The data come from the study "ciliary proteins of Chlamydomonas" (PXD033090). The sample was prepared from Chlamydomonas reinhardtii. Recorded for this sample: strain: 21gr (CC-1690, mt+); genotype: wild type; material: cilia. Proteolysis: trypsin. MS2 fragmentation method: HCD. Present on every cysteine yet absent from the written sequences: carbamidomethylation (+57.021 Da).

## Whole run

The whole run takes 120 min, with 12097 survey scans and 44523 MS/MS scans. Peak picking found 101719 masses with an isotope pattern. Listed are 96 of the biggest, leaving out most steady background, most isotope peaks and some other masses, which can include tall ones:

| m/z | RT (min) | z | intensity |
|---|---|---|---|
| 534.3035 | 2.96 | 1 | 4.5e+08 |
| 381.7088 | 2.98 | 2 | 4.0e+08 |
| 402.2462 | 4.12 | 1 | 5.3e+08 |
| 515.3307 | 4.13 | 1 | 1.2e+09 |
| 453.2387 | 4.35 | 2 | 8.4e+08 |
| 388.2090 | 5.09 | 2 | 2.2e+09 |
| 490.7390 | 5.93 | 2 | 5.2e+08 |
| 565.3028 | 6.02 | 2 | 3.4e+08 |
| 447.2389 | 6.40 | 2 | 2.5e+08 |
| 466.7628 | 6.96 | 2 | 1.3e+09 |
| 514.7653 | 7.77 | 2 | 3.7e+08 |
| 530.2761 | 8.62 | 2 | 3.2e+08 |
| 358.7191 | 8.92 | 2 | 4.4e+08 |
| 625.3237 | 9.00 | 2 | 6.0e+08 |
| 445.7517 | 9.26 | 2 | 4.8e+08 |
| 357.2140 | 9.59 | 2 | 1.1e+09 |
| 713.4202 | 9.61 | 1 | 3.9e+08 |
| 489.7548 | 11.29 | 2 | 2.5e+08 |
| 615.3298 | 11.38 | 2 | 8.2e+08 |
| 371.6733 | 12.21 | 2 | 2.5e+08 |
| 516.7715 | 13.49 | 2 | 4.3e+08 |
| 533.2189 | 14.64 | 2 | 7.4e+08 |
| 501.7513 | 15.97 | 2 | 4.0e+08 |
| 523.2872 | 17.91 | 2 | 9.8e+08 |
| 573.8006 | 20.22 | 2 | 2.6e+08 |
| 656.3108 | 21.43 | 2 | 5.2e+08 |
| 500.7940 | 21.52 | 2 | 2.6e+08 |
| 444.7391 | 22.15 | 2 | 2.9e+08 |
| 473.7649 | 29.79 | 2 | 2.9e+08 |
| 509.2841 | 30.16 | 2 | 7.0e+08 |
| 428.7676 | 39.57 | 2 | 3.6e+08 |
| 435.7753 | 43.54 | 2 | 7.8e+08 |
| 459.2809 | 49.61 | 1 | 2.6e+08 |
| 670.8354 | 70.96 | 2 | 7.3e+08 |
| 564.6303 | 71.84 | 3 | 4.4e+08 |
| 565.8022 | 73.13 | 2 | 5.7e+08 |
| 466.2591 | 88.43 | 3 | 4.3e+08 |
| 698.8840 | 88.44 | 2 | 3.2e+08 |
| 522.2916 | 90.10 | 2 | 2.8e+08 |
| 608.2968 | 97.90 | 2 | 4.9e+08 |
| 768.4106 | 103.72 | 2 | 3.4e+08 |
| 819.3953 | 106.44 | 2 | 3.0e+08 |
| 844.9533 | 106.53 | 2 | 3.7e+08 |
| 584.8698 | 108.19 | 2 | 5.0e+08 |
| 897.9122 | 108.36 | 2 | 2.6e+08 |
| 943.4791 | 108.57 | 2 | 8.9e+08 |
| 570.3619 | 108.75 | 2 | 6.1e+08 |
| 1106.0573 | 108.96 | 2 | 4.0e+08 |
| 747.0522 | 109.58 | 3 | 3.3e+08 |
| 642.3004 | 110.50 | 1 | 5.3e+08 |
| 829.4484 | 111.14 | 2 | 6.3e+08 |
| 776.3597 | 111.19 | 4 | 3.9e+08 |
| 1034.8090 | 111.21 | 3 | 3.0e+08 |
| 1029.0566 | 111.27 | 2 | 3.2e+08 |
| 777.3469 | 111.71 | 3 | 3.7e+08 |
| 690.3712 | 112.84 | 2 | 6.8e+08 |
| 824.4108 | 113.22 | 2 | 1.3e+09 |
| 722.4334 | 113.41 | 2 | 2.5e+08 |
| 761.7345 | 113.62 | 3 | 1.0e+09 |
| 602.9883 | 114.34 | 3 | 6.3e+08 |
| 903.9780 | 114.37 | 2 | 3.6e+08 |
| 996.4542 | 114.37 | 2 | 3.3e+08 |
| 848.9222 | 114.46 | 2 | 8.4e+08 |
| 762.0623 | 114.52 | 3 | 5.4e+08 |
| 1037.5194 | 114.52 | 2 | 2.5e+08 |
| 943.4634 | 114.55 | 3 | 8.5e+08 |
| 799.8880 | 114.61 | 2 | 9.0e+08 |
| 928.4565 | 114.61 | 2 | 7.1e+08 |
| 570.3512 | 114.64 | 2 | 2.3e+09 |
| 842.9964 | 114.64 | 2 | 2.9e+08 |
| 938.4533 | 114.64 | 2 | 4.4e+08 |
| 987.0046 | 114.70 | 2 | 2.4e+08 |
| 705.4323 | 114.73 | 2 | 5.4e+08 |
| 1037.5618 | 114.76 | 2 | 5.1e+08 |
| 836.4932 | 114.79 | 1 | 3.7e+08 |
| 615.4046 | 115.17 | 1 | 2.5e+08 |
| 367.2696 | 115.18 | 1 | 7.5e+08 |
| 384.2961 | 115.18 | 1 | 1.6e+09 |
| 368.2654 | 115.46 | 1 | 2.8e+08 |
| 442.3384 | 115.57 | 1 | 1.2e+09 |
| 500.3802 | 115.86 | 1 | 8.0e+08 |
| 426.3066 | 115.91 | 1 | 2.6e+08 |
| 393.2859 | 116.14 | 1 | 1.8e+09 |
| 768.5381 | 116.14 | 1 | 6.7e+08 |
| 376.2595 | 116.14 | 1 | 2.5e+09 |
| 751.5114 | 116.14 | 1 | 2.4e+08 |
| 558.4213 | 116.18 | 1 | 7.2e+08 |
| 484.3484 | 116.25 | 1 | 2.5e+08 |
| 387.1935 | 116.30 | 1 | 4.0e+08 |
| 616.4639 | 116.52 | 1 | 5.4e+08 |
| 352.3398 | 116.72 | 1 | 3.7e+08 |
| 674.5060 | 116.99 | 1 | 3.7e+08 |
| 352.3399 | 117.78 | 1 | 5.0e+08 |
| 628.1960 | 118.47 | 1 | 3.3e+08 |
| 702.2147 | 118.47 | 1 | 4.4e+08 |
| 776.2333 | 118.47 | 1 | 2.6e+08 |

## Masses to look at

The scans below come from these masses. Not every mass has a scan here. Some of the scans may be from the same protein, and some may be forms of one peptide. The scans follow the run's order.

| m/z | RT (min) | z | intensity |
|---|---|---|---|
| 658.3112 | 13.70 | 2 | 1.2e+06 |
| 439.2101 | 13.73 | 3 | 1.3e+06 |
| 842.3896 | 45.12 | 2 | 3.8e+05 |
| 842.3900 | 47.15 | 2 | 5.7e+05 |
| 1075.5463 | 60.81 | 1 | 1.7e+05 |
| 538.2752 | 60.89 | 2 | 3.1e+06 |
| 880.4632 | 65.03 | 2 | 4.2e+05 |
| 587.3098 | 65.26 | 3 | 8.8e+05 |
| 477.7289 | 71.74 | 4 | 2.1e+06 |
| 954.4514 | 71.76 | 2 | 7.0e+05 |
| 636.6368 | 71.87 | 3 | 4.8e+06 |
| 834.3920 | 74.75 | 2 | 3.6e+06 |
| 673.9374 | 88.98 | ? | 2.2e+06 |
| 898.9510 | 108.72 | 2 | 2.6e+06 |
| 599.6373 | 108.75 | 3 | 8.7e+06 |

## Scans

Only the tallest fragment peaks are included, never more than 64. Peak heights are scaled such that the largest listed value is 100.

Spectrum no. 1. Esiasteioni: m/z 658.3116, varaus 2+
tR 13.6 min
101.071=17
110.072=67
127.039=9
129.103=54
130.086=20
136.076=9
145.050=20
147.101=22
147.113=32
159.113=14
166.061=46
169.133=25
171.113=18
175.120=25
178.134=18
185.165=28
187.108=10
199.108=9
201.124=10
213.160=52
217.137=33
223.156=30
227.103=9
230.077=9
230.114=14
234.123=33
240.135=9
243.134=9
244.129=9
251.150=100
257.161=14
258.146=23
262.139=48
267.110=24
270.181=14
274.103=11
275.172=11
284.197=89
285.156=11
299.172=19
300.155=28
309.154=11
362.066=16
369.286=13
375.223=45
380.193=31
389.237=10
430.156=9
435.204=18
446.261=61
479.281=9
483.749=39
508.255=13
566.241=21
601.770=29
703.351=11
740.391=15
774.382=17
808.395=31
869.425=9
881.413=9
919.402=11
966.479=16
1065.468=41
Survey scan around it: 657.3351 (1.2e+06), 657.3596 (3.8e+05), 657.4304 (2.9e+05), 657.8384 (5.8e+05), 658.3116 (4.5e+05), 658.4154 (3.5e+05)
Leading candidate: LHEQLEMCQK
Chance of being right: 99%
Close rivals: -
Protein: Dynein gamma chain, flagellar outer arm (ODA2, Q39575)
Peak assignments:
* 101.071 = Imm-Q
* 110.072 = Imm-H
* 129.103 = y_1-H2O
* 130.086 = y_1-NH3
* 147.113 = y_1
* 223.156 = a_2
* 251.150 = b_2
* 257.161 = y_2-H2O
* 258.146 = y_2-NH3
* 275.172 = y_2
* 380.193 = b_3
* 435.204 = y_3
* 508.255 = b_4
* 566.241 = y_4
* 601.770 = y_9^2+
* 881.413 = b_7
* 919.402 = y_7-NH3
* 1065.468 = y_8

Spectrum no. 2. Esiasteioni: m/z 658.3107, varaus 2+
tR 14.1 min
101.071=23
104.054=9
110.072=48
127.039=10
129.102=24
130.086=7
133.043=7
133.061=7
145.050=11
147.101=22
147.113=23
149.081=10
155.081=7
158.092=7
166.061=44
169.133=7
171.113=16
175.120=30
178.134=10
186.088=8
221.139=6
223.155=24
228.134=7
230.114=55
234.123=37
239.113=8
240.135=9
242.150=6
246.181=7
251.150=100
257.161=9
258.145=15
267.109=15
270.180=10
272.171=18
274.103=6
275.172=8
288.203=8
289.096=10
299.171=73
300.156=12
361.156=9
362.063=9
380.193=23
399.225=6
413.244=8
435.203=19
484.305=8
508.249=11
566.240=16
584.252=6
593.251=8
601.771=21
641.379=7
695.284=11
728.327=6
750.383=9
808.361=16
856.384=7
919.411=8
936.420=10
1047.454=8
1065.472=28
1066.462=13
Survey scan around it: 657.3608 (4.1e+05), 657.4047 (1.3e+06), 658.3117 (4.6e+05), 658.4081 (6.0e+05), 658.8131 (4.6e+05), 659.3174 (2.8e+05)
Same precursor as scan 1. Shared peaks include that scan's b_3, b_4, y_1, y_2, y_3, y_4, y_8 and y_9^2+.
Leading candidate: LHEQLEMCQK
Chance of being right: 99%
Close rivals: -
Protein: Dynein gamma chain, flagellar outer arm (ODA2, Q39575)
Peak assignments:
* 101.071 = Imm-Q
* 104.054 = Imm-M
* 110.072 = Imm-H
* 129.102 = y_1-H2O
* 130.086 = y_1-NH3
* 133.043 = Imm-C(cam)
* 147.113 = y_1
* 223.155 = a_2
* 239.113 = int(HE-CO)
* 242.150 = int(QL)
* 251.150 = b_2
* 257.161 = y_2-H2O
* 258.145 = y_2-NH3
* 267.109 = int(HE)
* 275.172 = y_2
* 289.096 = int(CQ)
* 380.193 = b_3
* 435.203 = y_3
* 508.249 = b_4
* 566.240 = y_4
* 593.251 = y_9-NH3^2+
* 601.771 = y_9^2+
* 695.284 = y_5
* 750.383 = b_6
* 808.361 = y_6
* 919.411 = y_7-NH3
* 936.420 = y_7
* 1047.454 = y_8-H2O
* 1065.472 = y_8

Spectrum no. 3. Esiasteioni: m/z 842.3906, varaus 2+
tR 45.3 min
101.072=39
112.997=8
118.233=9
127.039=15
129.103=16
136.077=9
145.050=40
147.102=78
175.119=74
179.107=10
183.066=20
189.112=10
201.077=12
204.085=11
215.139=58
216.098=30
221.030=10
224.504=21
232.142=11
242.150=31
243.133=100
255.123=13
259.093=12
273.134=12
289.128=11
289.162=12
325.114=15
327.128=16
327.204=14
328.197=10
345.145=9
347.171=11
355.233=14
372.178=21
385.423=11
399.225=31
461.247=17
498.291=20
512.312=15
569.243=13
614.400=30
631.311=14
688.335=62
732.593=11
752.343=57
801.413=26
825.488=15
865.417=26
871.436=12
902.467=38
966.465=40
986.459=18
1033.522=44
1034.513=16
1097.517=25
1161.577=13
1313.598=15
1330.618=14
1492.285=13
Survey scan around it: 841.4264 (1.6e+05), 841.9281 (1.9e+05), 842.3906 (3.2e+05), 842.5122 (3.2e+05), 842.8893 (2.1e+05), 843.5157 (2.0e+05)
Leading candidate: LEESQMTLGSM[Oxidation]ATNR
Chance of being right: 99%
Close rivals: -
Protein: Dynein gamma chain, flagellar outer arm (ODA2, Q39575)
Peak assignments:
* 101.072 = Imm-Q
* 175.119 = y_1
* 215.139 = a_2
* 243.133 = b_2
* 289.162 = y_2
* 372.178 = b_3
* 461.247 = y_4
* 631.311 = y_6-CH4SO
* 688.335 = y_7-CH4SO
* 752.343 = y_7
* 865.417 = y_8
* 902.467 = y_9-CH4SO
* 966.465 = y_9
* 1097.517 = y_10

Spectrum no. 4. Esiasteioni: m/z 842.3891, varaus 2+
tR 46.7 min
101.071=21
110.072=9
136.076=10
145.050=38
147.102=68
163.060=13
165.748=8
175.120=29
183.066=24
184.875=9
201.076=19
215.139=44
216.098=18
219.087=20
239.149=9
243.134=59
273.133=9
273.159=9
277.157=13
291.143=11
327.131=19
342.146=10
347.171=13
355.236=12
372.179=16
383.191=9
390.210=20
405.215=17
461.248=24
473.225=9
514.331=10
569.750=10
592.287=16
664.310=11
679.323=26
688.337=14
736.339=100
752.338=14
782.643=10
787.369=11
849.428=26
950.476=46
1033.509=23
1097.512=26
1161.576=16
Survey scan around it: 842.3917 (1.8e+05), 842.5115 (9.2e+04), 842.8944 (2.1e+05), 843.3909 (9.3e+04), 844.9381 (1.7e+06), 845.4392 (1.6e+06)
Same precursor as scan 3. A modification may sit on another residue here, which would move the fragments between the two sites. Recurring here: that scan's b_2, b_3, y_1, y_4 and y_10.
Leading candidate: LEESQM[Oxidation]TLGSMATNR
Chance of being right: 99%
Close rivals: -
Protein: Dynein gamma chain, flagellar outer arm (ODA2, Q39575)
Peak assignments:
* 101.071 = Imm-Q
* 175.120 = y_1
* 215.139 = a_2
* 216.098 = int(SQ)
* 243.134 = b_2
* 372.179 = b_3
* 390.210 = y_3
* 461.248 = y_4
* 592.287 = y_5
* 679.323 = y_6
* 736.339 = y_7
* 849.428 = y_8
* 950.476 = y_9
* 1033.509 = y_10-CH4SO
* 1097.512 = y_10
* 1161.576 = y_11-CH4SO

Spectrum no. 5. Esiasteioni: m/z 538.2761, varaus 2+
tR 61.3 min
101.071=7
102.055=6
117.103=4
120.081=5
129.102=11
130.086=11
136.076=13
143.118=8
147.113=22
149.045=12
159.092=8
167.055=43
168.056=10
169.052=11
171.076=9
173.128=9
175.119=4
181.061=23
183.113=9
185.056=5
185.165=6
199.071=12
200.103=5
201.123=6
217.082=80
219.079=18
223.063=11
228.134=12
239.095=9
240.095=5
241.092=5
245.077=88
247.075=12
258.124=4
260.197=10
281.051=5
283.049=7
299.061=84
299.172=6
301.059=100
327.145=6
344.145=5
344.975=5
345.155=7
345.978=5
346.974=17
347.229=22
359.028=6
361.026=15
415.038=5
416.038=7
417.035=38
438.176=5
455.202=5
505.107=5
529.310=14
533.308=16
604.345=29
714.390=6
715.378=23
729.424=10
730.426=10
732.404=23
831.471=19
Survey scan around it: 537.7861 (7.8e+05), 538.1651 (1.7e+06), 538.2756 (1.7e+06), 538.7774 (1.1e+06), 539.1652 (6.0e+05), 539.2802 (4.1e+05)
Leading candidate: DEVQAWSIK
Chance of being right: 99%
Close rivals: -
Protein: Dynein gamma chain, flagellar outer arm (ODA2, Q39575)
Peak assignments:
* 101.071 = Imm-Q
* 102.055 = Imm-E
* 129.102 = y_1-H2O
* 130.086 = y_1-NH3
* 147.113 = y_1
* 159.092 = Imm-W
* 217.082 = a_2
* 245.077 = b_2
* 260.197 = y_2
* 299.172 = int(VQA)
* 327.145 = int(AWS-H2O)
* 344.145 = b_3
* 345.155 = int(AWS)
* 347.229 = y_3
* 533.308 = y_4
* 604.345 = y_5
* 714.390 = y_6-H2O
* 715.378 = y_6-NH3
* 732.404 = y_6
* 831.471 = y_7

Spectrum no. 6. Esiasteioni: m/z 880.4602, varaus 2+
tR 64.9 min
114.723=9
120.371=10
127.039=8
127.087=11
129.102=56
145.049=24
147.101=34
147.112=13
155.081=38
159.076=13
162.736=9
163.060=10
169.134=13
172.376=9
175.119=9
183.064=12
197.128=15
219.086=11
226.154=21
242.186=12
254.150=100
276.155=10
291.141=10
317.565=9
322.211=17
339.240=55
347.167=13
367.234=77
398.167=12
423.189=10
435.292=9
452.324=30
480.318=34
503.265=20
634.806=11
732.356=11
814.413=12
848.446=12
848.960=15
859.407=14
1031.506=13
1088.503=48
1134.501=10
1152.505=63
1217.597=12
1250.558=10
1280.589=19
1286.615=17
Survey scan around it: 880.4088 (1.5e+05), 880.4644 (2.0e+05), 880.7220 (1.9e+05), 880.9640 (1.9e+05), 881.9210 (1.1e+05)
Leading candidate: GPVILKPSDTSELM[Oxidation]EK
Chance of being right: 99%
Close rivals: -
Protein: Dynein gamma chain, flagellar outer arm (ODA2, Q39575)
Peak assignments:
* 127.087 = a_2
* 129.102 = y_1-H2O
* 147.112 = y_1
* 155.081 = b_2
* 169.134 = int(PV-CO)
* 197.128 = int(PV)
* 226.154 = a_3
* 242.186 = int(LK)
* 254.150 = b_3
* 276.155 = y_2
* 339.240 = a_4
* 367.234 = b_4
* 423.189 = y_3
* 452.324 = a_5
* 480.318 = b_5
* 1088.503 = y_10-CH4SO
* 1134.501 = y_10-H2O
* 1152.505 = y_10

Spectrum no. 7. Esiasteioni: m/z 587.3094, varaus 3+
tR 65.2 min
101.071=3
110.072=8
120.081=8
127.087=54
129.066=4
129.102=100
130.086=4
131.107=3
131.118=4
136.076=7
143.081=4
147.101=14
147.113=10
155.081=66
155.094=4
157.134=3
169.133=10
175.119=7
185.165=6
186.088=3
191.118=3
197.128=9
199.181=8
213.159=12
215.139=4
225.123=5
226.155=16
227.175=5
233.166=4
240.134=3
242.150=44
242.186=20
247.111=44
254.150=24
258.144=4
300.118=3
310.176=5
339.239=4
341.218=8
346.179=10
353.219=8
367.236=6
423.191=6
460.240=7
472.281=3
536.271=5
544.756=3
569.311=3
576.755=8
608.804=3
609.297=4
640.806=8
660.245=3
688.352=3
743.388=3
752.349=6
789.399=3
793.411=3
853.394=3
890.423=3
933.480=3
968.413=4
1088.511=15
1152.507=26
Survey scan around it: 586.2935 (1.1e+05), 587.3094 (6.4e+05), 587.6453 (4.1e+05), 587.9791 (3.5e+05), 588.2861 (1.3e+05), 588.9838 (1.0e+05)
The same neutral mass as scan 6, in a different charge state and at about the same time. Shared peaks include that scan's b_2, b_3, b_4, y_1, y_3 and y_10.
Leading candidate: GPVILKPSDTSELM[Oxidation]EK
Chance of being right: 99%
Close rivals: -
Protein: Dynein gamma chain, flagellar outer arm (ODA2, Q39575)
Peak assignments:
* 127.087 = a_2
* 129.102 = y_1-H2O
* 130.086 = y_1-NH3
* 147.113 = y_1
* 155.081 = b_2
* 226.155 = a_3
* 254.150 = b_3
* 258.144 = y_2-H2O
* 300.118 = int(PSD)
* 339.239 = a_4
* 367.236 = b_4
* 423.191 = y_3
* 536.271 = y_4
* 544.756 = y_10-CH4SO^2+
* 576.755 = y_10^2+
* 608.804 = y_11-CH4SO^2+
* 640.806 = y_11^2+
* 688.352 = y_6-CH4SO
* 752.349 = y_6
* 789.399 = y_7-CH4SO
* 853.394 = y_7
* 968.413 = y_8
* 1088.511 = y_10-CH4SO
* 1152.507 = y_10

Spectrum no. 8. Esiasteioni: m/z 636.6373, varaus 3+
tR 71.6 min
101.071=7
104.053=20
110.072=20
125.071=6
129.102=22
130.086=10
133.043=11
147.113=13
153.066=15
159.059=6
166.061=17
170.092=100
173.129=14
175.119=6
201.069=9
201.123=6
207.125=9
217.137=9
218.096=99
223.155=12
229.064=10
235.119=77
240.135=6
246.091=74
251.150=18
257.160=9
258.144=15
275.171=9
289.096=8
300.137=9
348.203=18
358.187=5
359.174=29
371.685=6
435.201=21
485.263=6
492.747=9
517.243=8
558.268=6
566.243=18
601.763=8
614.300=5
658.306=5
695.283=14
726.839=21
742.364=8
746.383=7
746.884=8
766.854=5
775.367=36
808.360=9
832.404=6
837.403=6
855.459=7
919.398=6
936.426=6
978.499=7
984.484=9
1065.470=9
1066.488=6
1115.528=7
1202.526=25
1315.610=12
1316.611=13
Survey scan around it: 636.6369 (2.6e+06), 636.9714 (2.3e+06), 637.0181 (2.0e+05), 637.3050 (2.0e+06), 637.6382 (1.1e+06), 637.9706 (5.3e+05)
Against scan 1, the neutral mass is about 592.28 Da heavier. The peaks in common include that scan's y_1, y_2, y_3, y_4, y_8 and y_9^2+.
Leading candidate: NMLPHLHEQLEMCQK
Chance of being right: 99%
Close rivals: -
Protein: Dynein gamma chain, flagellar outer arm (ODA2, Q39575)
Peak assignments:
* 101.071 = Imm-Q
* 104.053 = Imm-M
* 110.072 = Imm-H
* 129.102 = y_1-H2O
* 130.086 = y_1-NH3
* 133.043 = Imm-C(cam)
* 147.113 = y_1
* 207.125 = int(PH-CO)
* 218.096 = a_2
* 223.155 = int(HL-CO)
* 229.064 = b_2-NH3
* 235.119 = int(PH)
* 246.091 = b_2
* 251.150 = int(HL)
* 257.160 = y_2-H2O
* 258.144 = y_2-NH3
* 275.171 = y_2
* 289.096 = int(CQ)
* 348.203 = int(LPH)
* 359.174 = b_3
* 435.201 = y_3
* 485.263 = int(PHLH)
* 517.243 = y_12^3+
* 566.243 = y_4
* 601.763 = y_9^2+
* 614.300 = int(PHLHE)
* 658.306 = y_10^2+
* 695.283 = y_5
* 726.839 = y_11^2+
* 742.364 = int(PHLHEQ)
* 766.854 = y_12-NH3^2+
* 775.367 = y_12^2+
* 808.360 = y_6
* 919.398 = y_7-NH3
* 936.426 = y_7
* 1065.470 = y_8
* 1202.526 = y_9
* 1315.610 = y_10
* 1316.611 = y_10 M+1

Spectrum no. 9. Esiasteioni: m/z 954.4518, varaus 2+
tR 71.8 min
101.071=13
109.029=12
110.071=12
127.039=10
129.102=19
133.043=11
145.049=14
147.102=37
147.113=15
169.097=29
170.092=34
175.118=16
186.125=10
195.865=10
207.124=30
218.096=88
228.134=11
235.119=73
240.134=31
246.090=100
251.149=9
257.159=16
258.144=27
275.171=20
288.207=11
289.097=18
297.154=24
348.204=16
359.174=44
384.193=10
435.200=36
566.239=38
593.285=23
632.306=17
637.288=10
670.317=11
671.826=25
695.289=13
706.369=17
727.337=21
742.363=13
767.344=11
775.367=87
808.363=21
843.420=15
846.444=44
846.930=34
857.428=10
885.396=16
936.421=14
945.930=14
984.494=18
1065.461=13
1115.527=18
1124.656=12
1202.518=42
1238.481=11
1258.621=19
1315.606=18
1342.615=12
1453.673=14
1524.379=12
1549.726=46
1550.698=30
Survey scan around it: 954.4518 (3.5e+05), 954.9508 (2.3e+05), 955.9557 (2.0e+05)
The same neutral mass as scan 8, at another charge and at about the same time. Recurring here: scan 8's y_4, y_5, y_6, y_7, y_8, y_9, y_10 and y_12^2+.
Leading candidate: NMLPHLHEQLEMCQK
Chance of being right: 99%
Close rivals: -
Protein: Dynein gamma chain, flagellar outer arm (ODA2, Q39575)
Peak assignments:
* 101.071 = Imm-Q
* 110.071 = Imm-H
* 129.102 = y_1-H2O
* 133.043 = Imm-C(cam)
* 147.113 = y_1
* 207.124 = int(PH-CO)
* 218.096 = a_2
* 235.119 = int(PH)
* 246.090 = b_2
* 251.149 = int(HL)
* 257.159 = y_2-H2O
* 258.144 = y_2-NH3
* 275.171 = y_2
* 289.097 = int(CQ)
* 348.204 = int(LPH)
* 359.174 = b_3
* 435.200 = y_3
* 566.239 = y_4
* 593.285 = b_5
* 671.826 = b_11^2+
* 695.289 = y_5
* 706.369 = b_6
* 742.363 = int(PHLHEQ)
* 775.367 = y_12^2+
* 808.363 = y_6
* 843.420 = b_7
* 936.421 = y_7
* 945.930 = precursor-NH3^2+
* 1065.461 = y_8
* 1202.518 = y_9
* 1315.606 = y_10
* 1549.726 = y_12

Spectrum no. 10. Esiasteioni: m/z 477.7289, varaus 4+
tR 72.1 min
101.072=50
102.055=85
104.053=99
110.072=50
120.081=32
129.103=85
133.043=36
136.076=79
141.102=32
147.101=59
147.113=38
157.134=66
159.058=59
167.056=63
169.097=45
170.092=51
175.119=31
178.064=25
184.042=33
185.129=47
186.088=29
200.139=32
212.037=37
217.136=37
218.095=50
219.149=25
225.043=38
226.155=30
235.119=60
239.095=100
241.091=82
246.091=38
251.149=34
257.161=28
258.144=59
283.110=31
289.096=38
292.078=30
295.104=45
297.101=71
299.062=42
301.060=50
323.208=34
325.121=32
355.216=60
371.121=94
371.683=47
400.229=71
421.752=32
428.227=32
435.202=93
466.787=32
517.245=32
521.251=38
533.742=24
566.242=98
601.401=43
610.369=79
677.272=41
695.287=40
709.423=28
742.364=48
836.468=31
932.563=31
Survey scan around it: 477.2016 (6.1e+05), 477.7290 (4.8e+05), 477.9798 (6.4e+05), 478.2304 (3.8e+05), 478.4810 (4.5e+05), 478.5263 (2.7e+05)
The same neutral mass as scan 9, at another charge and at about the same time. Recurring here: scan 9's b_2, y_1, y_3, y_4 and y_5.
Leading candidate: NMLPHLHEQLEMCQK
Chance of being right: 90%
Close rivals: -
Protein: Dynein gamma chain, flagellar outer arm (ODA2, Q39575)
Peak assignments:
* 101.072 = Imm-Q
* 102.055 = Imm-E
* 104.053 = Imm-M
* 110.072 = Imm-H
* 129.103 = y_1-H2O
* 133.043 = Imm-C(cam)
* 147.113 = y_1
* 218.095 = a_2
* 246.091 = b_2
* 257.161 = y_2-H2O
* 258.144 = y_2-NH3
* 435.202 = y_3
* 517.245 = y_12^3+
* 566.242 = y_4
* 677.272 = y_5-H2O
* 695.287 = y_5
* 742.364 = int(PHLHEQ)

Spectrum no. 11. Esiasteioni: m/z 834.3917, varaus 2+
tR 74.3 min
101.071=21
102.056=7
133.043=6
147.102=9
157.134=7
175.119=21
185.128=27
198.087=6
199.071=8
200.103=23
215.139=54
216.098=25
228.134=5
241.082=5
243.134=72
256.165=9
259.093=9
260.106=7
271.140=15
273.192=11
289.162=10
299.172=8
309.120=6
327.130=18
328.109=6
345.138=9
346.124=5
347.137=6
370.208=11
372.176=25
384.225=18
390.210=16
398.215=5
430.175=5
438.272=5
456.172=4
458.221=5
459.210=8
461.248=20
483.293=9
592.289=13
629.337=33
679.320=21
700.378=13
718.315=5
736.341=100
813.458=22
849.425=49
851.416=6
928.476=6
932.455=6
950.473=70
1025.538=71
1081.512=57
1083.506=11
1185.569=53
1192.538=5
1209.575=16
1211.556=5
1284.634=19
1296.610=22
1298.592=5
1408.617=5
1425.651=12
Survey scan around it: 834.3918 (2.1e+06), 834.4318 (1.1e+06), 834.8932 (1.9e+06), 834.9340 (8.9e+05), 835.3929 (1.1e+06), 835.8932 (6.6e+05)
Against scan 4, this peptide measures about 15.99 Da lighter. Shared peaks include scan 4's y_1, y_3, y_4, y_5, y_6, y_7, y_8 and y_9. Shifted by that mass: scan 4's y_10 to 1081.512.
Leading candidate: LEESQMTLGSMATNR
Chance of being right: 99%
Close rivals: -
Protein: Dynein gamma chain, flagellar outer arm (ODA2, Q39575)
Peak assignments:
* 101.071 = Imm-Q
* 102.056 = Imm-E
* 175.119 = y_1
* 198.087 = int(SQ-H2O)
* 215.139 = a_2
* 216.098 = int(SQ)
* 241.082 = int(EE-H2O)
* 243.134 = b_2
* 259.093 = int(EE)
* 260.106 = int(QM)
* 289.162 = y_2
* 346.124 = int(EES)
* 347.137 = int(SQM)
* 372.176 = b_3
* 390.210 = y_3
* 459.210 = b_4
* 461.248 = y_4
* 592.289 = y_5
* 679.320 = y_6
* 718.315 = b_6
* 736.341 = y_7
* 849.425 = y_8
* 950.473 = y_9
* 1081.512 = y_10
* 1192.538 = y_11-NH3
* 1209.575 = y_11
* 1296.610 = y_12
* 1408.617 = y_13-NH3
* 1425.651 = y_13

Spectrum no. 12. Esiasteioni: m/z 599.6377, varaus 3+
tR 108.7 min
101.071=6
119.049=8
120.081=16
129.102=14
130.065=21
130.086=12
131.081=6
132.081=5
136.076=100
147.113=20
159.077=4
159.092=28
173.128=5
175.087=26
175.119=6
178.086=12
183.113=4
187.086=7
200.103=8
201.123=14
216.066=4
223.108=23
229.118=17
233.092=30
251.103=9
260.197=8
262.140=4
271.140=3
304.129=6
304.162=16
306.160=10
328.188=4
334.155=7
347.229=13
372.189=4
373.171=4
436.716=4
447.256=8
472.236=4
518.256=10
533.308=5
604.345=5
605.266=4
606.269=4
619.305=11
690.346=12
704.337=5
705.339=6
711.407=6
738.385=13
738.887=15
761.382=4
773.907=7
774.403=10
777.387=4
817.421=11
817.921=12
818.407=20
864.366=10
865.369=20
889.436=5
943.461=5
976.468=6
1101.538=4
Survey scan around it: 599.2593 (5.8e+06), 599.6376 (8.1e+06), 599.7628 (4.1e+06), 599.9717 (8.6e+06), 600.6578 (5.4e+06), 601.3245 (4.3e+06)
Relative to scan 5, this peptide measures about 721.35 Da heavier. The peaks in common include that scan's y_1, y_2, y_3, y_4 and y_5.
Leading candidate: YSAPFRDEVQAWSIK
Chance of being right: 99%
Close rivals: -
Protein: Dynein gamma chain, flagellar outer arm (ODA2, Q39575)
Peak assignments:
* 101.071 = Imm-Q
* 120.081 = Imm-F
* 129.102 = y_1-H2O
* 130.086 = y_1-NH3
* 131.081 = int(SA-CO)
* 136.076 = Imm-Y
* 147.113 = y_1
* 159.077 = int(SA)
* 159.092 = Imm-W
* 173.128 = int(SI-CO)
* 183.113 = int(SI-H2O)
* 200.103 = int(QA)
* 201.123 = int(SI)
* 223.108 = a_2
* 229.118 = int(EV)
* 233.092 = b_2-H2O
* 251.103 = b_2
* 260.197 = y_2
* 304.129 = b_3-H2O
* 347.229 = y_3
* 533.308 = y_4
* 604.345 = y_5
* 705.339 = b_6-NH3
* 738.385 = y_12^2+
* 738.887 = y_12^2+ M+1
* 773.907 = y_13^2+
* 774.403 = y_13^2+ M+1
* 817.421 = y_14^2+
* 817.921 = y_14^2+ M+1

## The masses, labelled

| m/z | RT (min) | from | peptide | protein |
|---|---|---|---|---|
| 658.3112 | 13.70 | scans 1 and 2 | LHEQLEMCQK | ODA2 |
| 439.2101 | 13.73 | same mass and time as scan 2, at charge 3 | LHEQLEMCQK | ODA2 |
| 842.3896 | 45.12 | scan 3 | LEESQMTLGSM[Oxidation]ATNR | ODA2 |
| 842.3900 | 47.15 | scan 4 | LEESQM[Oxidation]TLGSMATNR | ODA2 |
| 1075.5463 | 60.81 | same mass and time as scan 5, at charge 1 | DEVQAWSIK | ODA2 |
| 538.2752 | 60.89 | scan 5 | DEVQAWSIK | ODA2 |
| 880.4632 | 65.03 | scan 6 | GPVILKPSDTSELM[Oxidation]EK | ODA2 |
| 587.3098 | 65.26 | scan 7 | GPVILKPSDTSELM[Oxidation]EK | ODA2 |
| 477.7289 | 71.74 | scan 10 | NMLPHLHEQLEMCQK | ODA2 |
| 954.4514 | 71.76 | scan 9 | NMLPHLHEQLEMCQK | ODA2 |
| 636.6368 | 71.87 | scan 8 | NMLPHLHEQLEMCQK | ODA2 |
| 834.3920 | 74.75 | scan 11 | LEESQMTLGSMATNR | ODA2 |
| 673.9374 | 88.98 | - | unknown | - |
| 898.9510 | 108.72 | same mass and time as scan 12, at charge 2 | YSAPFRDEVQAWSIK | ODA2 |
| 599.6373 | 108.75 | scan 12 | YSAPFRDEVQAWSIK | ODA2 |

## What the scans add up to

- Scans 1, 2, 3, 4, 5, 6, 7, 8, 9, 10, 11 and 12: 6 peptides of Dynein gamma chain, flagellar outer arm (ODA2, Q39575). These scans cover residues 1409-1454 and 1527-1541 of its 4485 residues.